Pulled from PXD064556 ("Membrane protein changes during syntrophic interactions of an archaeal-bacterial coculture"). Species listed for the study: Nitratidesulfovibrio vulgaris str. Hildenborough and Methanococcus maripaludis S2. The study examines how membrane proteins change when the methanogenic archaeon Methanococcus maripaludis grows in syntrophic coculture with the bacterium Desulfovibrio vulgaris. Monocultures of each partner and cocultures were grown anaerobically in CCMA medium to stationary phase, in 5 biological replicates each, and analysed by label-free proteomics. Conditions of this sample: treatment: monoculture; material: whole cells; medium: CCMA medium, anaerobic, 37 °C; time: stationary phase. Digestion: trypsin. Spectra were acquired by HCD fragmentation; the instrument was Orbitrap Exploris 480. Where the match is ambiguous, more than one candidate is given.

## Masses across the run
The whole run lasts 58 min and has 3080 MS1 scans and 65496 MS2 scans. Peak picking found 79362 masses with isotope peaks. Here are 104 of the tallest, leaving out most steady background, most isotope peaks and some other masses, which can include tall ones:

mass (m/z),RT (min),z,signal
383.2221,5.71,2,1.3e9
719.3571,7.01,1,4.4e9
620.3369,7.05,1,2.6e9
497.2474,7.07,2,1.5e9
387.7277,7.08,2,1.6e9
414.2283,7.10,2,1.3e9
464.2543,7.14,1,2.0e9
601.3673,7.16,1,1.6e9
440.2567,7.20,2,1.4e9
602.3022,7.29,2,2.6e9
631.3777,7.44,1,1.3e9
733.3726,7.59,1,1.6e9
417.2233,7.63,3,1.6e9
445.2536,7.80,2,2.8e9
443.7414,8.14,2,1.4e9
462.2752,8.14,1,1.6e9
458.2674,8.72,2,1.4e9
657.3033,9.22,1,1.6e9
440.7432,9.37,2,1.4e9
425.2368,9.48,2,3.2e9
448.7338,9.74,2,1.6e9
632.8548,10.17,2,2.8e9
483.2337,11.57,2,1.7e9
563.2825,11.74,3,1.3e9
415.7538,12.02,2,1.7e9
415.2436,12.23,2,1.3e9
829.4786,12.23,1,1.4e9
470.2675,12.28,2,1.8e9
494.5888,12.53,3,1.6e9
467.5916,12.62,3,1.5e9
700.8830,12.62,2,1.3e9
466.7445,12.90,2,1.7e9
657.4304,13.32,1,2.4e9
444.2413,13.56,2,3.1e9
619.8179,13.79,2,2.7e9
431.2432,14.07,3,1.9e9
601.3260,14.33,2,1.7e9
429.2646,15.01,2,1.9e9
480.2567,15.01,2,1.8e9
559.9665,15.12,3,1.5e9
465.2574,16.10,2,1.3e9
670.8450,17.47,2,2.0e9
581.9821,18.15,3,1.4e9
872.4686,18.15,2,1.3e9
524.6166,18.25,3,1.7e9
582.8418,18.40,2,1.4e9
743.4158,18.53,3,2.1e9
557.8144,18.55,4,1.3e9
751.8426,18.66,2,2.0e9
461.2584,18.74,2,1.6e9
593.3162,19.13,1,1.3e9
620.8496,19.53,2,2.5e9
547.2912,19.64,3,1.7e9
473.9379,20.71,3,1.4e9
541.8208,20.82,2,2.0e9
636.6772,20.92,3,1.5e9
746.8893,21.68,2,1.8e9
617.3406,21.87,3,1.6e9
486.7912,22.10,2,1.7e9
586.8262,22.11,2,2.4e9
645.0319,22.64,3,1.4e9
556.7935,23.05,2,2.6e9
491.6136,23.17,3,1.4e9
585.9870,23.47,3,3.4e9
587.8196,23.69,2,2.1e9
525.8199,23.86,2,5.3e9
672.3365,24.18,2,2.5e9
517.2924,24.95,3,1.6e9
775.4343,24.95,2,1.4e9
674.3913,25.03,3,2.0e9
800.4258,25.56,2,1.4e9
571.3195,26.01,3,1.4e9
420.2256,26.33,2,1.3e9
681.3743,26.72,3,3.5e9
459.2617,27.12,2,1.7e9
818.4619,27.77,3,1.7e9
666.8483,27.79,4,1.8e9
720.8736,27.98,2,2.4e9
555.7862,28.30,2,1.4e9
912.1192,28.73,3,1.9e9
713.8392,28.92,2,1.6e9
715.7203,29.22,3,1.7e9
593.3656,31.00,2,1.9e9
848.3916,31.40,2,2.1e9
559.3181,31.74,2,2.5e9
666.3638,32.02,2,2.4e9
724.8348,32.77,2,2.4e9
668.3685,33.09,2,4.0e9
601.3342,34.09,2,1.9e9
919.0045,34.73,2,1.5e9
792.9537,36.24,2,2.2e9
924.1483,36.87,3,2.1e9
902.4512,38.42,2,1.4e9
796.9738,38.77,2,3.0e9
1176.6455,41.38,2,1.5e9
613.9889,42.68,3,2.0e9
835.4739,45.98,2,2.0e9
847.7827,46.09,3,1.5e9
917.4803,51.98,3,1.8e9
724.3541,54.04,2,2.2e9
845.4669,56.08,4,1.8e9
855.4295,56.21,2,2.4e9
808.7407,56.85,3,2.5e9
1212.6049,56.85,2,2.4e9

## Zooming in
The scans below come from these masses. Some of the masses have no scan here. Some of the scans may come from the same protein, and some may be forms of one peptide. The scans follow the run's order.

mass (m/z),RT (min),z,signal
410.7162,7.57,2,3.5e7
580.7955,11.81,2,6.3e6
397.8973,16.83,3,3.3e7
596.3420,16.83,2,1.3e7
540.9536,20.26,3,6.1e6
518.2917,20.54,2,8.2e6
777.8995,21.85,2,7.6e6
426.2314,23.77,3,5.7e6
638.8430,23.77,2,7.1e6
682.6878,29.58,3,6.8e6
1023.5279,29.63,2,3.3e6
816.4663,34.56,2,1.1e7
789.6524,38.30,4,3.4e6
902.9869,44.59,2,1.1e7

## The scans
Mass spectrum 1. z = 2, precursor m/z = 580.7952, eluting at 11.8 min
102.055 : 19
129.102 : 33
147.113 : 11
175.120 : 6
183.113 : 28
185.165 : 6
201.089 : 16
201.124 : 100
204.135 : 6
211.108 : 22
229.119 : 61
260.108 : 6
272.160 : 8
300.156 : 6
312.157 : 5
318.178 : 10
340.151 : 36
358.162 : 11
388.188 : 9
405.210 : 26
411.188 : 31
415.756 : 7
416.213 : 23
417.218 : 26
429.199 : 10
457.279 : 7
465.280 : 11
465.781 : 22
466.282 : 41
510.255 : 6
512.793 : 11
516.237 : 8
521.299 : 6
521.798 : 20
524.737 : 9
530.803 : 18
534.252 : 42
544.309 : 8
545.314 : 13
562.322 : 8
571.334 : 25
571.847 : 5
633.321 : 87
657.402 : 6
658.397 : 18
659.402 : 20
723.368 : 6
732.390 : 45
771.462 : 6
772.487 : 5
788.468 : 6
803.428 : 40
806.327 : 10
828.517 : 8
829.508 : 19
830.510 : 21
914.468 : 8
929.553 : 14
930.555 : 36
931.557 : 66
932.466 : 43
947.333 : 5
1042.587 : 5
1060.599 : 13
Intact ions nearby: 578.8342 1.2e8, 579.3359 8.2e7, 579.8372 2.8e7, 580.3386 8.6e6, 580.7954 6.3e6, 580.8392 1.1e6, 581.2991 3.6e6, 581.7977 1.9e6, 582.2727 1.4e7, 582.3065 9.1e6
Peptide: EVEAVVESNGK
Estimated confidence: 0.99
Not ruled out: -
Source protein: Ferredoxin (MMP1603, Q6LWV1)
Ions assigned:
102.055 : 19 = a(1)
129.102 : 33 = y(1)-H2O
147.113 : 11 = y(1)
175.120 : 6 = ?
183.113 : 28 = ?
185.165 : 6 = ?
201.089 : 16 = int EA
201.124 : 100 = a(2)
204.135 : 6 = y(2)
211.108 : 22 = b(2)-H2O
229.119 : 61 = b(2)
260.108 : 6 = ?
272.160 : 8 = ?
300.156 : 6 = int VEA
312.157 : 5 = ?
318.178 : 10 = y(3)
340.151 : 36 = b(3)-H2O
358.162 : 11 = b(3)
388.188 : 9 = ?
405.210 : 26 = y(4)
411.188 : 31 = b(4)-H2O
415.756 : 7 = ?
416.213 : 23 = ?
417.218 : 26 = ?
429.199 : 10 = b(4)
457.279 : 7 = ?
465.280 : 11 = ?
465.781 : 22 = ?
466.282 : 41 = ?
510.255 : 6 = b(5)-H2O
512.793 : 11 = ?
516.237 : 8 = y(5)-H2O
521.299 : 6 = ?
521.798 : 20 = ?
524.737 : 9 = ?
530.803 : 18 = ?
534.252 : 42 = y(5)
544.309 : 8 = ?
545.314 : 13 = ?
562.322 : 8 = ?
571.334 : 25 = ?
571.847 : 5 = ?
633.321 : 87 = y(6)
657.402 : 6 = ?
658.397 : 18 = ?
659.402 : 20 = ?
723.368 : 6 = ?
732.390 : 45 = y(7)
771.462 : 6 = ?
772.487 : 5 = ?
788.468 : 6 = ?
803.428 : 40 = y(8)
806.327 : 10 = ?
828.517 : 8 = ?
829.508 : 19 = ?
830.510 : 21 = ?
914.468 : 8 = y(9)-H2O
929.553 : 14 = ?
930.555 : 36 = ?
931.557 : 66 = ?
932.466 : 43 = y(9)
947.333 : 5 = ?
1042.587 : 5 = ?
1060.599 : 13 = ?

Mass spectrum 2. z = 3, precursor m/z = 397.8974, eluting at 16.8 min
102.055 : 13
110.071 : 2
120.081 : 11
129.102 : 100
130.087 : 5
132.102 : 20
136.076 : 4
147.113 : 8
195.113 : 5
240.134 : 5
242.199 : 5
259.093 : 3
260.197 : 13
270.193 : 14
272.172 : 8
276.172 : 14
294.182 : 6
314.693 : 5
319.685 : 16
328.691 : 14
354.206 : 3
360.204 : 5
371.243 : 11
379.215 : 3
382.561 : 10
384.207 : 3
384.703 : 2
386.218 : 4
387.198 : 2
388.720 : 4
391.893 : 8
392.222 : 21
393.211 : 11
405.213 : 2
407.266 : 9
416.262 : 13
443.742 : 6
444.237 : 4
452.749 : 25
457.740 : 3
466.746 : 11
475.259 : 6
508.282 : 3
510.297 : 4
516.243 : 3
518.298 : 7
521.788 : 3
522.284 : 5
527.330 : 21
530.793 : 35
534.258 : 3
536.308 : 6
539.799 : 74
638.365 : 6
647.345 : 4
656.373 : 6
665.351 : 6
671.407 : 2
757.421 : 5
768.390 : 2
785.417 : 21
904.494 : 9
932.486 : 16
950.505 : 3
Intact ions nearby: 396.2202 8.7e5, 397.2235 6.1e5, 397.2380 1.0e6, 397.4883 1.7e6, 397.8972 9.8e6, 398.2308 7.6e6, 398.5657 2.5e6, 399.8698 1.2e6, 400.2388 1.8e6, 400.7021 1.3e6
Peptide: RIEKEEFKI
Estimated confidence: 0.99
Not ruled out: -
Source protein: Ferredoxin (MMP1603, Q6LWV1)
Ions assigned:
102.055 : 13 = immonium E
110.071 : 2 = ?
120.081 : 11 = immonium F
129.102 : 100 = ?
130.087 : 5 = ?
132.102 : 20 = y(1)
136.076 : 4 = ?
147.113 : 8 = ?
195.113 : 5 = ?
240.134 : 5 = ?
242.199 : 5 = a(2)
259.093 : 3 = int EE
260.197 : 13 = y(2)
270.193 : 14 = b(2)
272.172 : 8 = ?
276.172 : 14 = int FK
294.182 : 6 = ?
314.693 : 5 = ?
319.685 : 16 = b(5)-H2O++
328.691 : 14 = b(5)++
354.206 : 3 = ?
360.204 : 5 = ?
371.243 : 11 = a(3)
379.215 : 3 = ?
382.561 : 10 = ?
384.207 : 3 = b(6)-H2O++
384.703 : 2 = b(6)-NH3++
386.218 : 4 = ?
387.198 : 2 = ?
388.720 : 4 = ?
391.893 : 8 = prec-H2O+++
392.222 : 21 = prec-NH3+++
393.211 : 11 = b(6)++
405.213 : 2 = int EFK
407.266 : 9 = y(3)
416.262 : 13 = ?
443.742 : 6 = ?
444.237 : 4 = ?
452.749 : 25 = ?
457.740 : 3 = b(7)-H2O++
466.746 : 11 = b(7)++
475.259 : 6 = ?
508.282 : 3 = ?
510.297 : 4 = ?
516.243 : 3 = ?
518.298 : 7 = y(4)-H2O
521.788 : 3 = b(8)-H2O++
522.284 : 5 = b(8)-NH3++
527.330 : 21 = b(4)
530.793 : 35 = b(8)++
534.258 : 3 = int KEEF
536.308 : 6 = y(4)
539.799 : 74 = ?
638.365 : 6 = b(5)-H2O
647.345 : 4 = y(5)-H2O
656.373 : 6 = b(5)
665.351 : 6 = y(5)
671.407 : 2 = ?
757.421 : 5 = a(6)
768.390 : 2 = b(6)-NH3
785.417 : 21 = b(6)
904.494 : 9 = a(7)
932.486 : 16 = b(7)
950.505 : 3 = ?

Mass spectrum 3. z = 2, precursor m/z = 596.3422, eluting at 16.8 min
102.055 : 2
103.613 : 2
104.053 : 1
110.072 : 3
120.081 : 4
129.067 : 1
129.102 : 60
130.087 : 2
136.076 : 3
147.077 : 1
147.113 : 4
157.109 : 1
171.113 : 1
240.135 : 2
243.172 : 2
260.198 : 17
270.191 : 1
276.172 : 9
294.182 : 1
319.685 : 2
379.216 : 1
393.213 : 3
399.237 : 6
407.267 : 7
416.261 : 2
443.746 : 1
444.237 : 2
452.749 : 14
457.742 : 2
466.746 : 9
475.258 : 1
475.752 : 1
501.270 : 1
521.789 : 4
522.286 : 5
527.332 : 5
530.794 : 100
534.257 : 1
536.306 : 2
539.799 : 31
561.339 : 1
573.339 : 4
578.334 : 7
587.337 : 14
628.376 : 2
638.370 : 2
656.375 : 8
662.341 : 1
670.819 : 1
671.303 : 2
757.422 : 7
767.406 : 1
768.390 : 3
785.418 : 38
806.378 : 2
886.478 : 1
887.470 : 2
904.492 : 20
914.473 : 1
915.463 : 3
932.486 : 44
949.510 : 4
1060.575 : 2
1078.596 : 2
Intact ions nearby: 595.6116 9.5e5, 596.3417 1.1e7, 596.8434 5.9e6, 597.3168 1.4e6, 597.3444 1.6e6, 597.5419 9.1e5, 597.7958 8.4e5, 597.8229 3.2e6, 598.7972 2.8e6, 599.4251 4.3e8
The same neutral mass as scan 2, at another charge and at about the same time. Shared peaks include scan 2's b(6), b(6)++, b(7), b(7)++, b(8)++, y(2), y(3) and y(4).
Peptide: RIEKEEFKI
Estimated confidence: 0.99
Not ruled out: -
Source protein: Ferredoxin (MMP1603, Q6LWV1)
Ions assigned:
102.055 : 2 = immonium E
103.613 : 2 = ?
104.053 : 1 = ?
110.072 : 3 = ?
120.081 : 4 = immonium F
129.067 : 1 = ?
129.102 : 60 = ?
130.087 : 2 = ?
136.076 : 3 = ?
147.077 : 1 = ?
147.113 : 4 = ?
157.109 : 1 = ?
171.113 : 1 = ?
240.135 : 2 = ?
243.172 : 2 = y(2)-NH3
260.198 : 17 = y(2)
270.191 : 1 = b(2)
276.172 : 9 = int FK
294.182 : 1 = ?
319.685 : 2 = b(5)-H2O++
379.216 : 1 = ?
393.213 : 3 = b(6)++
399.237 : 6 = b(3)
407.267 : 7 = y(3)
416.261 : 2 = ?
443.746 : 1 = ?
444.237 : 2 = ?
452.749 : 14 = ?
457.742 : 2 = b(7)-H2O++
466.746 : 9 = b(7)++
475.258 : 1 = ?
475.752 : 1 = ?
501.270 : 1 = ?
521.789 : 4 = b(8)-H2O++
522.286 : 5 = b(8)-NH3++
527.332 : 5 = b(4)
530.794 : 100 = b(8)++
534.257 : 1 = int KEEF
536.306 : 2 = y(4)
539.799 : 31 = ?
561.339 : 1 = ?
573.339 : 4 = ?
578.334 : 7 = ?
587.337 : 14 = prec-H2O++
628.376 : 2 = a(5)
638.370 : 2 = b(5)-H2O
656.375 : 8 = b(5)
662.341 : 1 = ?
670.819 : 1 = ?
671.303 : 2 = ?
757.422 : 7 = a(6)
767.406 : 1 = b(6)-H2O
768.390 : 3 = b(6)-NH3
785.418 : 38 = b(6)
806.378 : 2 = ?
886.478 : 1 = ?
887.470 : 2 = ?
904.492 : 20 = a(7)
914.473 : 1 = b(7)-H2O
915.463 : 3 = b(7)-NH3
932.486 : 44 = b(7)
949.510 : 4 = ?
1060.575 : 2 = b(8)
1078.596 : 2 = ?

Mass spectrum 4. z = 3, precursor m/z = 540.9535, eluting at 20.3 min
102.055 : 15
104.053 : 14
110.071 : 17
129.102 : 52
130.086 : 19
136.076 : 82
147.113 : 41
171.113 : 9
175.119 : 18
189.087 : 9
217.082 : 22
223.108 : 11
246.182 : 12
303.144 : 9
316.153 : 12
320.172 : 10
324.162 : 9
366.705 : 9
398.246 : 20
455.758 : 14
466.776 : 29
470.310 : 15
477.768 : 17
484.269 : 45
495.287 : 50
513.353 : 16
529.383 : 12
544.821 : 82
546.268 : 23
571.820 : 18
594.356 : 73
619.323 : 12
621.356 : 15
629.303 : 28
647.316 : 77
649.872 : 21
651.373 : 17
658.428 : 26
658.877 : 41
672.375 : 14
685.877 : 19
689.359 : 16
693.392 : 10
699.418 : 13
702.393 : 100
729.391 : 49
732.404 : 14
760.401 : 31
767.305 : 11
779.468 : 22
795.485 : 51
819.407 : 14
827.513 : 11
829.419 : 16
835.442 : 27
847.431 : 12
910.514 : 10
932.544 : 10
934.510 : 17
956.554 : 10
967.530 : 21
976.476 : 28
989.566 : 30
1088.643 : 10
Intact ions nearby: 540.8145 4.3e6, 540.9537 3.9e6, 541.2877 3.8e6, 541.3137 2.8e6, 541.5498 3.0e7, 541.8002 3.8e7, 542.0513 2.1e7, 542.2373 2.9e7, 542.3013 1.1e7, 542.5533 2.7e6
Peptide: YSEVWEKADLRPK
Estimated confidence: 0.99
Not ruled out: -
Source protein: Ferredoxin (MMP1603, Q6LWV1)
Ions assigned:
102.055 : 15 = immonium E
104.053 : 14 = ?
110.071 : 17 = ?
129.102 : 52 = y(1)-H2O
130.086 : 19 = y(1)-NH3
136.076 : 82 = immonium Y
147.113 : 41 = y(1)
171.113 : 9 = ?
175.119 : 18 = ?
189.087 : 9 = ?
217.082 : 22 = ?
223.108 : 11 = a(2)
246.182 : 12 = ?
303.144 : 9 = ?
316.153 : 12 = ?
320.172 : 10 = ?
324.162 : 9 = ?
366.705 : 9 = ?
398.246 : 20 = ?
455.758 : 14 = ?
466.776 : 29 = ?
470.310 : 15 = ?
477.768 : 17 = ?
484.269 : 45 = ?
495.287 : 50 = ?
513.353 : 16 = y(4)
529.383 : 12 = ?
544.821 : 82 = ?
546.268 : 23 = ?
571.820 : 18 = y(9)++
594.356 : 73 = ?
619.323 : 12 = ?
621.356 : 15 = y(10)++
629.303 : 28 = ?
647.316 : 77 = ?
649.872 : 21 = ?
651.373 : 17 = ?
658.428 : 26 = ?
658.877 : 41 = ?
672.375 : 14 = ?
685.877 : 19 = y(11)++
689.359 : 16 = ?
693.392 : 10 = ?
699.418 : 13 = y(6)
702.393 : 100 = ?
729.391 : 49 = y(12)++
732.404 : 14 = ?
760.401 : 31 = ?
767.305 : 11 = ?
779.468 : 22 = ?
795.485 : 51 = ?
819.407 : 14 = ?
827.513 : 11 = y(7)
829.419 : 16 = ?
835.442 : 27 = ?
847.431 : 12 = ?
910.514 : 10 = ?
932.544 : 10 = ?
934.510 : 17 = ?
956.554 : 10 = y(8)
967.530 : 21 = ?
976.476 : 28 = ?
989.566 : 30 = ?
1088.643 : 10 = ?
Likely also present: YRPETLSEVVGHHEIIKR (4+), giving y(1) at 175.12, b(2) at 320.17, y(4) at 529.38, b(4) at 546.27, b(5) at 647.32, y(5) at 658.43, b(6) at 760.40, y(6) at 795.49, b(7) at 847.43, y(7) at 932.54, b(8) at 976.48, y(8) at 989.57

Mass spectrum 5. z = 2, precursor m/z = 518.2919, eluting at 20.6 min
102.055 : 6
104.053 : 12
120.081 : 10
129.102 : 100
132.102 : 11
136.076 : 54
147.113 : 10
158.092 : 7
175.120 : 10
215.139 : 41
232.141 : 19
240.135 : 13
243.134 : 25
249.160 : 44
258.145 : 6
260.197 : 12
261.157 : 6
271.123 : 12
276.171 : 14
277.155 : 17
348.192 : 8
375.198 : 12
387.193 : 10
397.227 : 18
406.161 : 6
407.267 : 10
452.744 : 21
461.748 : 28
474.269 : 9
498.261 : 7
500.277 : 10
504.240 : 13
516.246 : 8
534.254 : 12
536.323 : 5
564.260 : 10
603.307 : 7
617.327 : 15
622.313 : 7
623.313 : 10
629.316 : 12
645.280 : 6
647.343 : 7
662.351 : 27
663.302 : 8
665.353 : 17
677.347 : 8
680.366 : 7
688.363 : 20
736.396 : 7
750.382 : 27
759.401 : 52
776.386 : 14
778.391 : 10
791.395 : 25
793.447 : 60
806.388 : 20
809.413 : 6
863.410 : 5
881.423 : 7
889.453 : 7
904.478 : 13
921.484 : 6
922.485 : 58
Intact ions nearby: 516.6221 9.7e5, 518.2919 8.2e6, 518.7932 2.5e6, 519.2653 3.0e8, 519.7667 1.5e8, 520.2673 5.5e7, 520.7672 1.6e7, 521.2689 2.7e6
Compared with scan 3, this peptide measures about 156.10 Da lighter. Recurring here: scan 3's y(2) and y(3). Moved by the same mass: that scan's b(3) to 243.13 (b(2) here), b(5) to 500.28 (b(4) here), b(6) to 629.32 (b(5) here), b(7) to 776.39 (b(6) here), b(8) to 904.48 (b(7) here).
Peptide: IEKEEFKI
Estimated confidence: 0.99
Not ruled out: -
Source protein: Ferredoxin (MMP1603, Q6LWV1)
Ions assigned:
102.055 : 6 = immonium E
104.053 : 12 = ?
120.081 : 10 = immonium F
129.102 : 100 = ?
132.102 : 11 = y(1)
136.076 : 54 = ?
147.113 : 10 = ?
158.092 : 7 = ?
175.120 : 10 = ?
215.139 : 41 = a(2)
232.141 : 19 = ?
240.135 : 13 = ?
243.134 : 25 = b(2)
249.160 : 44 = ?
258.145 : 6 = ?
260.197 : 12 = y(2)
261.157 : 6 = ?
271.123 : 12 = ?
276.171 : 14 = ?
277.155 : 17 = ?
348.192 : 8 = ?
375.198 : 12 = ?
387.193 : 10 = ?
397.227 : 18 = y(6)++
406.161 : 6 = int EEF
407.267 : 10 = y(3)
452.744 : 21 = b(7)++
461.748 : 28 = y(7)++
474.269 : 9 = ?
498.261 : 7 = ?
500.277 : 10 = b(4)
504.240 : 13 = ?
516.246 : 8 = ?
534.254 : 12 = int KEEF
536.323 : 5 = ?
564.260 : 10 = ?
603.307 : 7 = ?
617.327 : 15 = ?
622.313 : 7 = ?
623.313 : 10 = ?
629.316 : 12 = b(5)
645.280 : 6 = ?
647.343 : 7 = y(5)-H2O
662.351 : 27 = ?
663.302 : 8 = ?
665.353 : 17 = y(5)
677.347 : 8 = ?
680.366 : 7 = ?
688.363 : 20 = ?
736.396 : 7 = ?
750.382 : 27 = ?
759.401 : 52 = ?
776.386 : 14 = b(6)
778.391 : 10 = ?
791.395 : 25 = ?
793.447 : 60 = y(6)
806.388 : 20 = ?
809.413 : 6 = ?
863.410 : 5 = ?
881.423 : 7 = ?
889.453 : 7 = ?
904.478 : 13 = b(7)
921.484 : 6 = ?
922.485 : 58 = y(7)
Likely also present: MRFELEGR (2+), giving y(1) at 175.12, y(2) at 232.14, y(4) at 474.27, b(4) at 564.26, y(5) at 603.31, b(5) at 677.35, y(6) at 750.38, b(6) at 806.39, b(7) at 863.41

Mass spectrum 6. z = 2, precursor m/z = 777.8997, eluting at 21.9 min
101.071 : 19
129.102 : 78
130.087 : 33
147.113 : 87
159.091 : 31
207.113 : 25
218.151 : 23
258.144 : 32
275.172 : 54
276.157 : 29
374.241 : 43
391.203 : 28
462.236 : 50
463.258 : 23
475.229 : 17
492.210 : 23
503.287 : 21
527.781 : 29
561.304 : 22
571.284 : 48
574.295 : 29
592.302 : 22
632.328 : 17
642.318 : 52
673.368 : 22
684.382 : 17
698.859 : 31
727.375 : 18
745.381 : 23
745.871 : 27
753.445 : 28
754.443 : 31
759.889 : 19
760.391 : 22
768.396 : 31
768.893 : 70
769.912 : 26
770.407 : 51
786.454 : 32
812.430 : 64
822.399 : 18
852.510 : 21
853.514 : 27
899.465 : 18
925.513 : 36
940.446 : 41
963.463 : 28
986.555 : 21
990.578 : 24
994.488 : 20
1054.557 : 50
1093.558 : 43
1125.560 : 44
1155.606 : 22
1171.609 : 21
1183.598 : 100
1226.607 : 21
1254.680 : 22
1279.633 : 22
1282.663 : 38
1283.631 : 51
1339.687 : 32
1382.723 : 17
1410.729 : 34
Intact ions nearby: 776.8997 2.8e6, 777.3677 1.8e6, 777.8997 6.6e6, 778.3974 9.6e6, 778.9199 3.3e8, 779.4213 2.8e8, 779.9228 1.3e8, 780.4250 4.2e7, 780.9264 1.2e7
Peptide: TGIGTGKYSEVWEK
Estimated confidence: 0.99
Not ruled out: -
Source protein: Ferredoxin (MMP1603, Q6LWV1)
Ions assigned:
101.071 : 19 = ?
129.102 : 78 = y(1)-H2O
130.087 : 33 = y(1)-NH3
147.113 : 87 = y(1)
159.091 : 31 = immonium W
207.113 : 25 = ?
218.151 : 23 = ?
258.144 : 32 = y(2)-H2O
275.172 : 54 = ?
276.157 : 29 = y(2)
374.241 : 43 = ?
391.203 : 28 = ?
462.236 : 50 = y(3)
463.258 : 23 = ?
475.229 : 17 = ?
492.210 : 23 = ?
503.287 : 21 = ?
527.781 : 29 = ?
561.304 : 22 = y(4)
571.284 : 48 = ?
574.295 : 29 = ?
592.302 : 22 = ?
632.328 : 17 = ?
642.318 : 52 = y(11)++
673.368 : 22 = ?
684.382 : 17 = ?
698.859 : 31 = y(12)++
727.375 : 18 = y(13)++
745.381 : 23 = ?
745.871 : 27 = ?
753.445 : 28 = ?
754.443 : 31 = ?
759.889 : 19 = ?
760.391 : 22 = ?
768.396 : 31 = ?
768.893 : 70 = prec-H2O++
769.912 : 26 = ?
770.407 : 51 = ?
786.454 : 32 = ?
812.430 : 64 = ?
822.399 : 18 = ?
852.510 : 21 = ?
853.514 : 27 = ?
899.465 : 18 = ?
925.513 : 36 = ?
940.446 : 41 = y(7)
963.463 : 28 = ?
986.555 : 21 = ?
990.578 : 24 = ?
994.488 : 20 = b(10)
1054.557 : 50 = ?
1093.558 : 43 = b(11)
1125.560 : 44 = y(9)
1155.606 : 22 = ?
1171.609 : 21 = ?
1183.598 : 100 = ?
1226.607 : 21 = y(10)
1254.680 : 22 = ?
1279.633 : 22 = b(12)
1282.663 : 38 = ?
1283.631 : 51 = y(11)
1339.687 : 32 = ?
1382.723 : 17 = ?
1410.729 : 34 = ?

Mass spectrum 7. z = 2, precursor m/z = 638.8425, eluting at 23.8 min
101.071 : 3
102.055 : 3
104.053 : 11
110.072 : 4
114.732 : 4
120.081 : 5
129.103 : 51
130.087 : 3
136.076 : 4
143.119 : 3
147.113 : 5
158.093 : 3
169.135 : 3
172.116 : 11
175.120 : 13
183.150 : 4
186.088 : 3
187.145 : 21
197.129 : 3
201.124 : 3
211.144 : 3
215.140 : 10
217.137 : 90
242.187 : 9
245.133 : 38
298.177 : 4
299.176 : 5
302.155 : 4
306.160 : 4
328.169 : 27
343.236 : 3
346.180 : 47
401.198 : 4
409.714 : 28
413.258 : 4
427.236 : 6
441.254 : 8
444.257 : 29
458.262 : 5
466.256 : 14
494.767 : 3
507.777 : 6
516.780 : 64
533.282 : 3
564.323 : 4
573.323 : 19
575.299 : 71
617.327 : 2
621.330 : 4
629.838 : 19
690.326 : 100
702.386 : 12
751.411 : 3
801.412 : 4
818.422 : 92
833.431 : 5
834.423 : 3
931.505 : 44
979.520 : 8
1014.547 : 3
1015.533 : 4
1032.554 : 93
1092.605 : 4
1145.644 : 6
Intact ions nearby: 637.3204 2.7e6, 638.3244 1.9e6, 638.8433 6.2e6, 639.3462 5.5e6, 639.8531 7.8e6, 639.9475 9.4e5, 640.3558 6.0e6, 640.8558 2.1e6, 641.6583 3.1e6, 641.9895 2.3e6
Peptide: MITLKDMPTAR
Estimated confidence: 0.99
Not ruled out: -
Source protein: Ferredoxin (MMP1603, Q6LWV1)
Ions assigned:
101.071 : 3 = ?
102.055 : 3 = ?
104.053 : 11 = immonium M
110.072 : 4 = ?
114.732 : 4 = ?
120.081 : 5 = ?
129.103 : 51 = ?
130.087 : 3 = ?
136.076 : 4 = ?
143.119 : 3 = ?
147.113 : 5 = ?
158.093 : 3 = y(1)-NH3
169.135 : 3 = ?
172.116 : 11 = ?
175.120 : 13 = y(1)
183.150 : 4 = ?
186.088 : 3 = ?
187.145 : 21 = int IT-CO
197.129 : 3 = int IT-H2O
201.124 : 3 = ?
211.144 : 3 = ?
215.140 : 10 = int IT
217.137 : 90 = a(2)
242.187 : 9 = int LK
245.133 : 38 = b(2)
298.177 : 4 = ?
299.176 : 5 = ?
302.155 : 4 = ?
306.160 : 4 = ?
328.169 : 27 = b(3)-H2O
343.236 : 3 = int TLK
346.180 : 47 = b(3)
401.198 : 4 = y(7)-NH3++
409.714 : 28 = y(7)++
413.258 : 4 = ?
427.236 : 6 = y(4)-NH3
441.254 : 8 = b(4)-H2O
444.257 : 29 = y(4)
458.262 : 5 = int TLKD
466.256 : 14 = y(8)++
494.767 : 3 = ?
507.777 : 6 = y(9)-H2O++
516.780 : 64 = y(9)++
533.282 : 3 = ?
564.323 : 4 = y(10)-H2O++
573.323 : 19 = y(10)++
575.299 : 71 = y(5)
617.327 : 2 = ?
621.330 : 4 = ?
629.838 : 19 = prec-H2O++
690.326 : 100 = y(6)
702.386 : 12 = b(6)
751.411 : 3 = ?
801.412 : 4 = ?
818.422 : 92 = y(7)
833.431 : 5 = b(7)
834.423 : 3 = ?
931.505 : 44 = y(8)
979.520 : 8 = ?
1014.547 : 3 = y(9)-H2O
1015.533 : 4 = y(9)-NH3
1032.554 : 93 = y(9)
1092.605 : 4 = ?
1145.644 : 6 = y(10)

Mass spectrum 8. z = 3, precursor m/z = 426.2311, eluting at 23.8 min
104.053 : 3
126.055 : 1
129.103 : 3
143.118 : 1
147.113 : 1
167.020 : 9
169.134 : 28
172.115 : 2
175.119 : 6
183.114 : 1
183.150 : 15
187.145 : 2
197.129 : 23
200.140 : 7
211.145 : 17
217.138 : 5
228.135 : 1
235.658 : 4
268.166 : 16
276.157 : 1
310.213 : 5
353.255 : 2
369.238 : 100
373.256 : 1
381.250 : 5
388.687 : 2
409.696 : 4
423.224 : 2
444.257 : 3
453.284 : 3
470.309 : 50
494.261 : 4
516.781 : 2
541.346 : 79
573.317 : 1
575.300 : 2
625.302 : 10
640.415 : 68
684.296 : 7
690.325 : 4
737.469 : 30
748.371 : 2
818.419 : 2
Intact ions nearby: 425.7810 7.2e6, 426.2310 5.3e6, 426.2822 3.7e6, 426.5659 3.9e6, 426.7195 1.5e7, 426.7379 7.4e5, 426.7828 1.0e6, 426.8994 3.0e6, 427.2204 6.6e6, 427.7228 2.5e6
Same neutral mass as scan 7, at another charge and at about the same time. Recurring here: that scan's y(1), y(4), y(5), y(6), y(7), y(9)++ and y(10)++.
Peptide: MITLKDMPTAR
Estimated confidence: 0.90
Not ruled out: -
Source protein: Ferredoxin (MMP1603, Q6LWV1)
Ions assigned:
104.053 : 3 = immonium M
126.055 : 1 = ?
129.103 : 3 = ?
143.118 : 1 = ?
147.113 : 1 = ?
167.020 : 9 = ?
169.134 : 28 = ?
172.115 : 2 = ?
175.119 : 6 = y(1)
183.114 : 1 = ?
183.150 : 15 = ?
187.145 : 2 = ?
197.129 : 23 = ?
200.140 : 7 = ?
211.145 : 17 = ?
217.138 : 5 = a(2)
228.135 : 1 = ?
235.658 : 4 = ?
268.166 : 16 = ?
276.157 : 1 = ?
310.213 : 5 = ?
353.255 : 2 = ?
369.238 : 100 = ?
373.256 : 1 = ?
381.250 : 5 = ?
388.687 : 2 = ?
409.696 : 4 = ?
423.224 : 2 = ?
444.257 : 3 = y(4)
453.284 : 3 = ?
470.309 : 50 = ?
494.261 : 4 = ?
516.781 : 2 = y(9)++
541.346 : 79 = ?
573.317 : 1 = y(10)++
575.300 : 2 = y(5)
625.302 : 10 = ?
640.415 : 68 = ?
684.296 : 7 = ?
690.325 : 4 = y(6)
737.469 : 30 = ?
748.371 : 2 = ?
818.419 : 2 = y(7)

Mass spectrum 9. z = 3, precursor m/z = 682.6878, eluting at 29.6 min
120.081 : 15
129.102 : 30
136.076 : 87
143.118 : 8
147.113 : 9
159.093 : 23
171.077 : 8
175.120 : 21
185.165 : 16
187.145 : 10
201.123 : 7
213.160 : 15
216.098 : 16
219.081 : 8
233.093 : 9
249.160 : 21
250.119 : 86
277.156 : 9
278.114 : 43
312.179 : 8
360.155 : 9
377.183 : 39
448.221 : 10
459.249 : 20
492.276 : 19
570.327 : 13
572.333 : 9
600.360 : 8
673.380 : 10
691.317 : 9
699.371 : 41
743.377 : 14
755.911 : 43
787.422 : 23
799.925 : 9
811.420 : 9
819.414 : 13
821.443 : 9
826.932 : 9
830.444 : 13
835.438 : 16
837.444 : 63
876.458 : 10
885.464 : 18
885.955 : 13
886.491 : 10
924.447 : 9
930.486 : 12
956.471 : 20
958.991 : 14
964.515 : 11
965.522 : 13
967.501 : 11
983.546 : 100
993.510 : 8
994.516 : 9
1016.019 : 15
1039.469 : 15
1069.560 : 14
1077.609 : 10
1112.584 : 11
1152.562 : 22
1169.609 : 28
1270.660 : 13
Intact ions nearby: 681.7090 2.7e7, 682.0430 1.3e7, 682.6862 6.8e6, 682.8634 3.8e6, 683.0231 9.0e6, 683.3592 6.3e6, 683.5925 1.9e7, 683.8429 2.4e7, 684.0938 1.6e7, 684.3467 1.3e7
Peptide: NYVALTNTGEPVNTIFHR
Estimated confidence: 0.99
Not ruled out: -
Source protein: Ferredoxin (MMP1603, Q6LWV1)
Ions assigned:
120.081 : 15 = immonium F
129.102 : 30 = ?
136.076 : 87 = immonium Y
143.118 : 8 = ?
147.113 : 9 = ?
159.093 : 23 = ?
171.077 : 8 = ?
175.120 : 21 = y(1)
185.165 : 16 = ?
187.145 : 10 = ?
201.123 : 7 = ?
213.160 : 15 = ?
216.098 : 16 = int TN
219.081 : 8 = ?
233.093 : 9 = ?
249.160 : 21 = ?
250.119 : 86 = a(2)
277.156 : 9 = ?
278.114 : 43 = b(2)
312.179 : 8 = y(2)
360.155 : 9 = b(3)-NH3
377.183 : 39 = b(3)
448.221 : 10 = b(4)
459.249 : 20 = y(3)
492.276 : 19 = y(8)++
570.327 : 13 = ?
572.333 : 9 = y(4)
600.360 : 8 = ?
673.380 : 10 = y(5)
691.317 : 9 = ?
699.371 : 41 = ?
743.377 : 14 = y(13)++
755.911 : 43 = ?
787.422 : 23 = y(6)
799.925 : 9 = y(14)++
811.420 : 9 = ?
819.414 : 13 = ?
821.443 : 9 = ?
826.932 : 9 = y(15)-NH3++
830.444 : 13 = ?
835.438 : 16 = y(15)++
837.444 : 63 = ?
876.458 : 10 = y(16)-NH3++
885.464 : 18 = ?
885.955 : 13 = ?
886.491 : 10 = y(7)
924.447 : 9 = ?
930.486 : 12 = ?
956.471 : 20 = ?
958.991 : 14 = ?
964.515 : 11 = ?
965.522 : 13 = ?
967.501 : 11 = ?
983.546 : 100 = y(8)
993.510 : 8 = ?
994.516 : 9 = ?
1016.019 : 15 = ?
1039.469 : 15 = ?
1069.560 : 14 = ?
1077.609 : 10 = ?
1112.584 : 11 = y(9)
1152.562 : 22 = ?
1169.609 : 28 = y(10)
1270.660 : 13 = y(11)

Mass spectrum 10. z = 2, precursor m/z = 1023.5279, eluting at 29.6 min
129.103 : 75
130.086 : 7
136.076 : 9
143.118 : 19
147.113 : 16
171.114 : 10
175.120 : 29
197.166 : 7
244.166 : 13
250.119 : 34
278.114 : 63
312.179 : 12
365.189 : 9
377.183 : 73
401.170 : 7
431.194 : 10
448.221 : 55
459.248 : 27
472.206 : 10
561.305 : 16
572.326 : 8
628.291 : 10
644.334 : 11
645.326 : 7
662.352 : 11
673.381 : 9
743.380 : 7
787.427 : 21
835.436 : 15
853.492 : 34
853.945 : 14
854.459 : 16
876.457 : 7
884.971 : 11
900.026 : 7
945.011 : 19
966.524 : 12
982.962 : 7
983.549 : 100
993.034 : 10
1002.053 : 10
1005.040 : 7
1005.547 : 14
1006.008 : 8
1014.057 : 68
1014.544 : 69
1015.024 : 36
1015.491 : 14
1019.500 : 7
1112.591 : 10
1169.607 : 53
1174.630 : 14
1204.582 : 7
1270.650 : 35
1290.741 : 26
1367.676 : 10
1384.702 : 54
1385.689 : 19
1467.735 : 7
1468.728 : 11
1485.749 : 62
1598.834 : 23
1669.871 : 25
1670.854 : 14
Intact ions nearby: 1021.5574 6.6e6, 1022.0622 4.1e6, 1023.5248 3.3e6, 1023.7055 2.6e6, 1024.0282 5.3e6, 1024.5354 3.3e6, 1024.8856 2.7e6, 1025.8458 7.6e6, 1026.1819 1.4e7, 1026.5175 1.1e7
The same neutral mass as scan 9, in a different charge state and at about the same time. The peaks in common include scan 9's y(5), y(6), y(8), y(9), y(10), y(11), y(13)++ and y(15)++.
Peptide: NYVALTNTGEPVNTIFHR
Estimated confidence: 0.99
Not ruled out: -
Source protein: Ferredoxin (MMP1603, Q6LWV1)
Ions assigned:
129.103 : 75 = ?
130.086 : 7 = ?
136.076 : 9 = immonium Y
143.118 : 19 = int VA-CO
147.113 : 16 = ?
171.114 : 10 = int VA
175.120 : 29 = y(1)
197.166 : 7 = ?
244.166 : 13 = ?
250.119 : 34 = a(2)
278.114 : 63 = b(2)
312.179 : 12 = y(2)
365.189 : 9 = ?
377.183 : 73 = b(3)
401.170 : 7 = ?
431.194 : 10 = b(4)-NH3
448.221 : 55 = b(4)
459.248 : 27 = y(3)
472.206 : 10 = ?
561.305 : 16 = b(5)
572.326 : 8 = ?
628.291 : 10 = ?
644.334 : 11 = ?
645.326 : 7 = b(6)-NH3
662.352 : 11 = b(6)
673.381 : 9 = y(5)
743.380 : 7 = y(13)++
787.427 : 21 = y(6)
835.436 : 15 = y(15)++
853.492 : 34 = ?
853.945 : 14 = ?
854.459 : 16 = ?
876.457 : 7 = y(16)-NH3++
884.971 : 11 = y(16)++
900.026 : 7 = ?
945.011 : 19 = ?
966.524 : 12 = y(8)-NH3
982.962 : 7 = ?
983.549 : 100 = y(8)
993.034 : 10 = ?
1002.053 : 10 = ?
1005.040 : 7 = ?
1005.547 : 14 = ?
1006.008 : 8 = ?
1014.057 : 68 = ?
1014.544 : 69 = ?
1015.024 : 36 = ?
1015.491 : 14 = ?
1019.500 : 7 = ?
1112.591 : 10 = y(9)
1169.607 : 53 = y(10)
1174.630 : 14 = ?
1204.582 : 7 = ?
1270.650 : 35 = y(11)
1290.741 : 26 = ?
1367.676 : 10 = y(12)-NH3
1384.702 : 54 = y(12)
1385.689 : 19 = ?
1467.735 : 7 = y(13)-H2O
1468.728 : 11 = y(13)-NH3
1485.749 : 62 = y(13)
1598.834 : 23 = y(14)
1669.871 : 25 = y(15)
1670.854 : 14 = ?

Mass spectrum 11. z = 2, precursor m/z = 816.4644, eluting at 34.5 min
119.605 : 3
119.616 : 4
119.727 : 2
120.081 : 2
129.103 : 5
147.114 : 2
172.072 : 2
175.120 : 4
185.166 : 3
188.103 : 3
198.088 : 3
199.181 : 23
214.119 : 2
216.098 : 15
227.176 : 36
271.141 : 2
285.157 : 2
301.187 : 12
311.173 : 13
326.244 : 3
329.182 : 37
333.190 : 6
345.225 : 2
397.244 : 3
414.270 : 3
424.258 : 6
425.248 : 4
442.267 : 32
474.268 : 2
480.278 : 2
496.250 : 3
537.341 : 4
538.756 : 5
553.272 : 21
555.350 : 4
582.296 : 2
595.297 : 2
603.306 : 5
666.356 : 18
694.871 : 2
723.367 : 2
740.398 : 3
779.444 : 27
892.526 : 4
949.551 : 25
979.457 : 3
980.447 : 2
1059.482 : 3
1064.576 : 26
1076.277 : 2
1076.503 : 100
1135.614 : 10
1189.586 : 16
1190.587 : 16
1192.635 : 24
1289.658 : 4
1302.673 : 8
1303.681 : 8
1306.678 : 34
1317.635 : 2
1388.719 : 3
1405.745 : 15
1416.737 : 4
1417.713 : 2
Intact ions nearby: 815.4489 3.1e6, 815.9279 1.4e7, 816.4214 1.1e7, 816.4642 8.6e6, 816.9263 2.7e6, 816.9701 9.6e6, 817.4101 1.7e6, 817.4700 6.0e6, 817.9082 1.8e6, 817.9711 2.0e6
Peptide: ILVNGADGIILGYGTR
Estimated confidence: 0.75
Not ruled out: ILVNGADGLILGYGTR (prob. 0.25)
Source protein: Ferredoxin (MMP1603, Q6LWV1)
Ions assigned for the leading candidate:
119.605 : 3 = ?
119.616 : 4 = ?
119.727 : 2 = ?
120.081 : 2 = ?
129.103 : 5 = ?
147.114 : 2 = ?
172.072 : 2 = int NG
175.120 : 4 = y(1)
185.166 : 3 = ?
188.103 : 3 = ?
198.088 : 3 = ?
199.181 : 23 = a(2)
214.119 : 2 = int VN
216.098 : 15 = ?
227.176 : 36 = b(2)
271.141 : 2 = int VNG
285.157 : 2 = ?
301.187 : 12 = ?
311.173 : 13 = ?
326.244 : 3 = b(3)
329.182 : 37 = ?
333.190 : 6 = y(3)
345.225 : 2 = ?
397.244 : 3 = ?
414.270 : 3 = ?
424.258 : 6 = ?
425.248 : 4 = ?
442.267 : 32 = ?
474.268 : 2 = ?
480.278 : 2 = b(5)-NH3
496.250 : 3 = y(4)
537.341 : 4 = ?
538.756 : 5 = ?
553.272 : 21 = y(5)
555.350 : 4 = ?
582.296 : 2 = ?
595.297 : 2 = ?
603.306 : 5 = ?
666.356 : 18 = y(6)
694.871 : 2 = y(14)-NH3++
723.367 : 2 = b(8)-NH3
740.398 : 3 = b(8)
779.444 : 27 = y(7)
892.526 : 4 = y(8)
949.551 : 25 = y(9)
979.457 : 3 = ?
980.447 : 2 = ?
1059.482 : 3 = ?
1064.576 : 26 = y(10)
1076.277 : 2 = ?
1076.503 : 100 = ?
1135.614 : 10 = y(11)
1189.586 : 16 = ?
1190.587 : 16 = ?
1192.635 : 24 = y(12)
1289.658 : 4 = y(13)-NH3
1302.673 : 8 = ?
1303.681 : 8 = ?
1306.678 : 34 = y(13)
1317.635 : 2 = ?
1388.719 : 3 = y(14)-NH3
1405.745 : 15 = y(14)
1416.737 : 4 = ?
1417.713 : 2 = ?
Likely also present: NTLLIPFNDEEAVR (2+), giving b(2) at 216.10, b(3) at 329.18, y(3) at 345.23, b(4) at 442.27, y(4) at 474.27, b(5) at 555.35, y(8) at 979.46, y(9) at 1076.50, y(10) at 1189.59, y(11) at 1302.67

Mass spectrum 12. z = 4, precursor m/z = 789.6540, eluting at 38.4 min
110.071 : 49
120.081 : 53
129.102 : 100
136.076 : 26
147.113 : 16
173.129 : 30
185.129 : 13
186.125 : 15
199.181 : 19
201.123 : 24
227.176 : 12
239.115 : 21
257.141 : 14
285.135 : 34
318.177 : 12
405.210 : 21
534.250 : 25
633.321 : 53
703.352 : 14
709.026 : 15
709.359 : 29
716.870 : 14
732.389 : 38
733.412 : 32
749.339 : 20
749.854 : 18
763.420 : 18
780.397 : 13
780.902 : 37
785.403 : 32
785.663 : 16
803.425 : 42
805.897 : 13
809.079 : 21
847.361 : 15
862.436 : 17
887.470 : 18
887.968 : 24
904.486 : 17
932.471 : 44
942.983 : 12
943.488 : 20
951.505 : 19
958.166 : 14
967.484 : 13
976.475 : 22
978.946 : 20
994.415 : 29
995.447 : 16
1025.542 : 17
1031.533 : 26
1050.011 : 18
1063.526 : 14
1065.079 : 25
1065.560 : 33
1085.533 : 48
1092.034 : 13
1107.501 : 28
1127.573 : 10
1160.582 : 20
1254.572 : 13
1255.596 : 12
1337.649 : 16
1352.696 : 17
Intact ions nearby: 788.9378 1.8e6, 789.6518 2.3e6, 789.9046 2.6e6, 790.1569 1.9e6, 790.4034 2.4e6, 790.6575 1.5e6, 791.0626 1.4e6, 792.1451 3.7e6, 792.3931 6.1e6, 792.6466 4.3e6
Against scan 1, the neutral mass is about 1995.01 Da heavier. Recurring here: that scan's y(1), y(3), y(4), y(5), y(6), y(7), y(8) and y(9).
Peptide: HFNNYGGGFLFKDLISGKEVEAVVESNGK
Estimated confidence: 0.99
Not ruled out: -
Source protein: Ferredoxin (MMP1603, Q6LWV1)
Ions assigned:
110.071 : 49 = immonium H
120.081 : 53 = immonium F
129.102 : 100 = y(1)-H2O
136.076 : 26 = immonium Y
147.113 : 16 = y(1)
173.129 : 30 = int IS-CO
185.129 : 13 = ?
186.125 : 15 = y(2)-H2O
199.181 : 19 = int LI-CO
201.123 : 24 = int IS
227.176 : 12 = int LI
239.115 : 21 = ?
257.141 : 14 = a(2)
285.135 : 34 = b(2)
318.177 : 12 = y(3)
405.210 : 21 = y(4)
534.250 : 25 = y(5)
633.321 : 53 = y(6)
703.352 : 14 = ?
709.026 : 15 = b(19)+++
709.359 : 29 = b(19)+++ M+1
716.870 : 14 = y(14)++
732.389 : 38 = y(7)
733.412 : 32 = ?
749.339 : 20 = b(13)++
749.854 : 18 = ?
763.420 : 18 = ?
780.397 : 13 = ?
780.902 : 37 = ?
785.403 : 32 = prec-NH3++++
785.663 : 16 = ?
803.425 : 42 = y(8)
805.897 : 13 = b(14)++
809.079 : 21 = ?
847.361 : 15 = b(8)
862.436 : 17 = b(15)++
887.470 : 18 = y(17)++
887.968 : 24 = y(17)++ M+1
904.486 : 17 = ?
932.471 : 44 = y(9)
942.983 : 12 = ?
943.488 : 20 = ?
951.505 : 19 = y(18)++
958.166 : 14 = ?
967.484 : 13 = ?
976.475 : 22 = ?
978.946 : 20 = ?
994.415 : 29 = b(9)
995.447 : 16 = ?
1025.542 : 17 = ?
1031.533 : 26 = y(10)
1050.011 : 18 = ?
1063.526 : 14 = ?
1065.079 : 25 = ?
1065.560 : 33 = ?
1085.533 : 48 = ?
1092.034 : 13 = ?
1107.501 : 28 = b(10)
1127.573 : 10 = ?
1160.582 : 20 = y(11)
1254.572 : 13 = b(11)
1255.596 : 12 = ?
1337.649 : 16 = ?
1352.696 : 17 = ?

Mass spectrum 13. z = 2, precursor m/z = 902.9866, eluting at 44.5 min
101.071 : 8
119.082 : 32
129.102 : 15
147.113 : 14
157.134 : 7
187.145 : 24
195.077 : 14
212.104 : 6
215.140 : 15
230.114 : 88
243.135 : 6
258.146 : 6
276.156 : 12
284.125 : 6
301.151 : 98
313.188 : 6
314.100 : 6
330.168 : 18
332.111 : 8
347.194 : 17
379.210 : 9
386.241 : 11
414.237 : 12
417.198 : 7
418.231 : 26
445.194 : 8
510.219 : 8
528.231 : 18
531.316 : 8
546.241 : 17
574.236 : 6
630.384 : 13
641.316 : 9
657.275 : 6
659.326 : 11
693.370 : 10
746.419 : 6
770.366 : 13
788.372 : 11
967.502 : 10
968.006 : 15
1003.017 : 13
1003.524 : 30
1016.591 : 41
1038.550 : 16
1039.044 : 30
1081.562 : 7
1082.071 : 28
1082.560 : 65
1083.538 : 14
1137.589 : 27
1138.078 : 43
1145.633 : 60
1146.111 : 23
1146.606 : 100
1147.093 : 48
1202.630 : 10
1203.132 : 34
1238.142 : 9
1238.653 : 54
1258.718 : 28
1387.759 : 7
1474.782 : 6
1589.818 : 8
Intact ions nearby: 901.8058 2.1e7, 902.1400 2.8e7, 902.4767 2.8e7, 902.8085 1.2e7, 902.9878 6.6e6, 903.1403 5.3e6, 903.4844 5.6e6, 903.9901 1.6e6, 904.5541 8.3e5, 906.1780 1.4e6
Peptide: TLDSEIELPLTNVFGR picked at isotope +1
Estimated confidence: 0.50
Not ruled out: TIDSEIELPLTNVFGR picked at isotope +1 (prob. 0.50)
Source protein: Ferredoxin (MMP1603, Q6LWV1)
Ions assigned for the leading candidate:
101.071 : 8 = ?
119.082 : 32 = ?
129.102 : 15 = ?
147.113 : 14 = ?
157.134 : 7 = ?
187.145 : 24 = a(2)
195.077 : 14 = ?
212.104 : 6 = ?
215.140 : 15 = b(2)
230.114 : 88 = ?
243.135 : 6 = ?
258.146 : 6 = ?
276.156 : 12 = ?
284.125 : 6 = ?
301.151 : 98 = ?
313.188 : 6 = ?
314.100 : 6 = int DSE-H2O
330.168 : 18 = b(3)
332.111 : 8 = int DSE
347.194 : 17 = ?
379.210 : 9 = y(3)
386.241 : 11 = ?
414.237 : 12 = ?
417.198 : 7 = b(4)
418.231 : 26 = ?
445.194 : 8 = int LDSE
510.219 : 8 = ?
528.231 : 18 = b(5)-H2O
531.316 : 8 = ?
546.241 : 17 = b(5)
574.236 : 6 = ?
630.384 : 13 = ?
641.316 : 9 = b(6)-H2O
657.275 : 6 = ?
659.326 : 11 = b(6)
693.370 : 10 = y(6)
746.419 : 6 = ?
770.366 : 13 = ?
788.372 : 11 = b(7)
967.502 : 10 = ?
968.006 : 15 = ?
1003.017 : 13 = ?
1003.524 : 30 = ?
1016.591 : 41 = y(9)
1038.550 : 16 = ?
1039.044 : 30 = ?
1081.562 : 7 = ?
1082.071 : 28 = ?
1082.560 : 65 = ?
1083.538 : 14 = ?
1137.589 : 27 = ?
1138.078 : 43 = ?
1145.633 : 60 = y(10)
1146.111 : 23 = ?
1146.606 : 100 = ?
1147.093 : 48 = ?
1202.630 : 10 = ?
1203.132 : 34 = ?
1238.142 : 9 = ?
1238.653 : 54 = ?
1258.718 : 28 = y(11)
1387.759 : 7 = y(12)
1474.782 : 6 = y(13)
1589.818 : 8 = y(14)

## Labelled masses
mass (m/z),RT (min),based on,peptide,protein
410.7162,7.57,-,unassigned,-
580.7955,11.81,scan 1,EVEAVVESNGK,Ferredoxin (Q6LWV1)
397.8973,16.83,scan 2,RIEKEEFKI,Ferredoxin (Q6LWV1)
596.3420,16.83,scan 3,RIEKEEFKI,Ferredoxin (Q6LWV1)
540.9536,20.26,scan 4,YSEVWEKADLRPK,Ferredoxin (Q6LWV1)
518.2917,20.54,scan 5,IEKEEFKI,Ferredoxin (Q6LWV1)
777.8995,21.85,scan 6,TGIGTGKYSEVWEK,Ferredoxin (Q6LWV1)
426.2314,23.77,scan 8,MITLKDMPTAR,Ferredoxin (Q6LWV1)
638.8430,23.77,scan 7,MITLKDMPTAR,Ferredoxin (Q6LWV1)
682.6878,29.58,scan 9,NYVALTNTGEPVNTIFHR,Ferredoxin (Q6LWV1)
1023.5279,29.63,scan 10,NYVALTNTGEPVNTIFHR,Ferredoxin (Q6LWV1)
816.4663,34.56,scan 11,ILVNGADGIILGYGTR (I or L uncertain),Ferredoxin (Q6LWV1)
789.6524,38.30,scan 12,HFNNYGGGFLFKDLISGKEVEAVVESNGK,Ferredoxin (Q6LWV1)
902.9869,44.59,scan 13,TLDSEIELPLTNVFGR picked at isotope +1 (I or L uncertain),Ferredoxin (Q6LWV1)

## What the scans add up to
- Scans 1, 2, 3, 4, 5, 6, 7, 8, 9, 10, 11, 12 and 13: 10 peptides of Ferredoxin (MMP1603, Q6LWV1). These scans cover residues 87-115, 120-130, 140-157, 191-206, 259-294 and 380-388 of its 388 residues.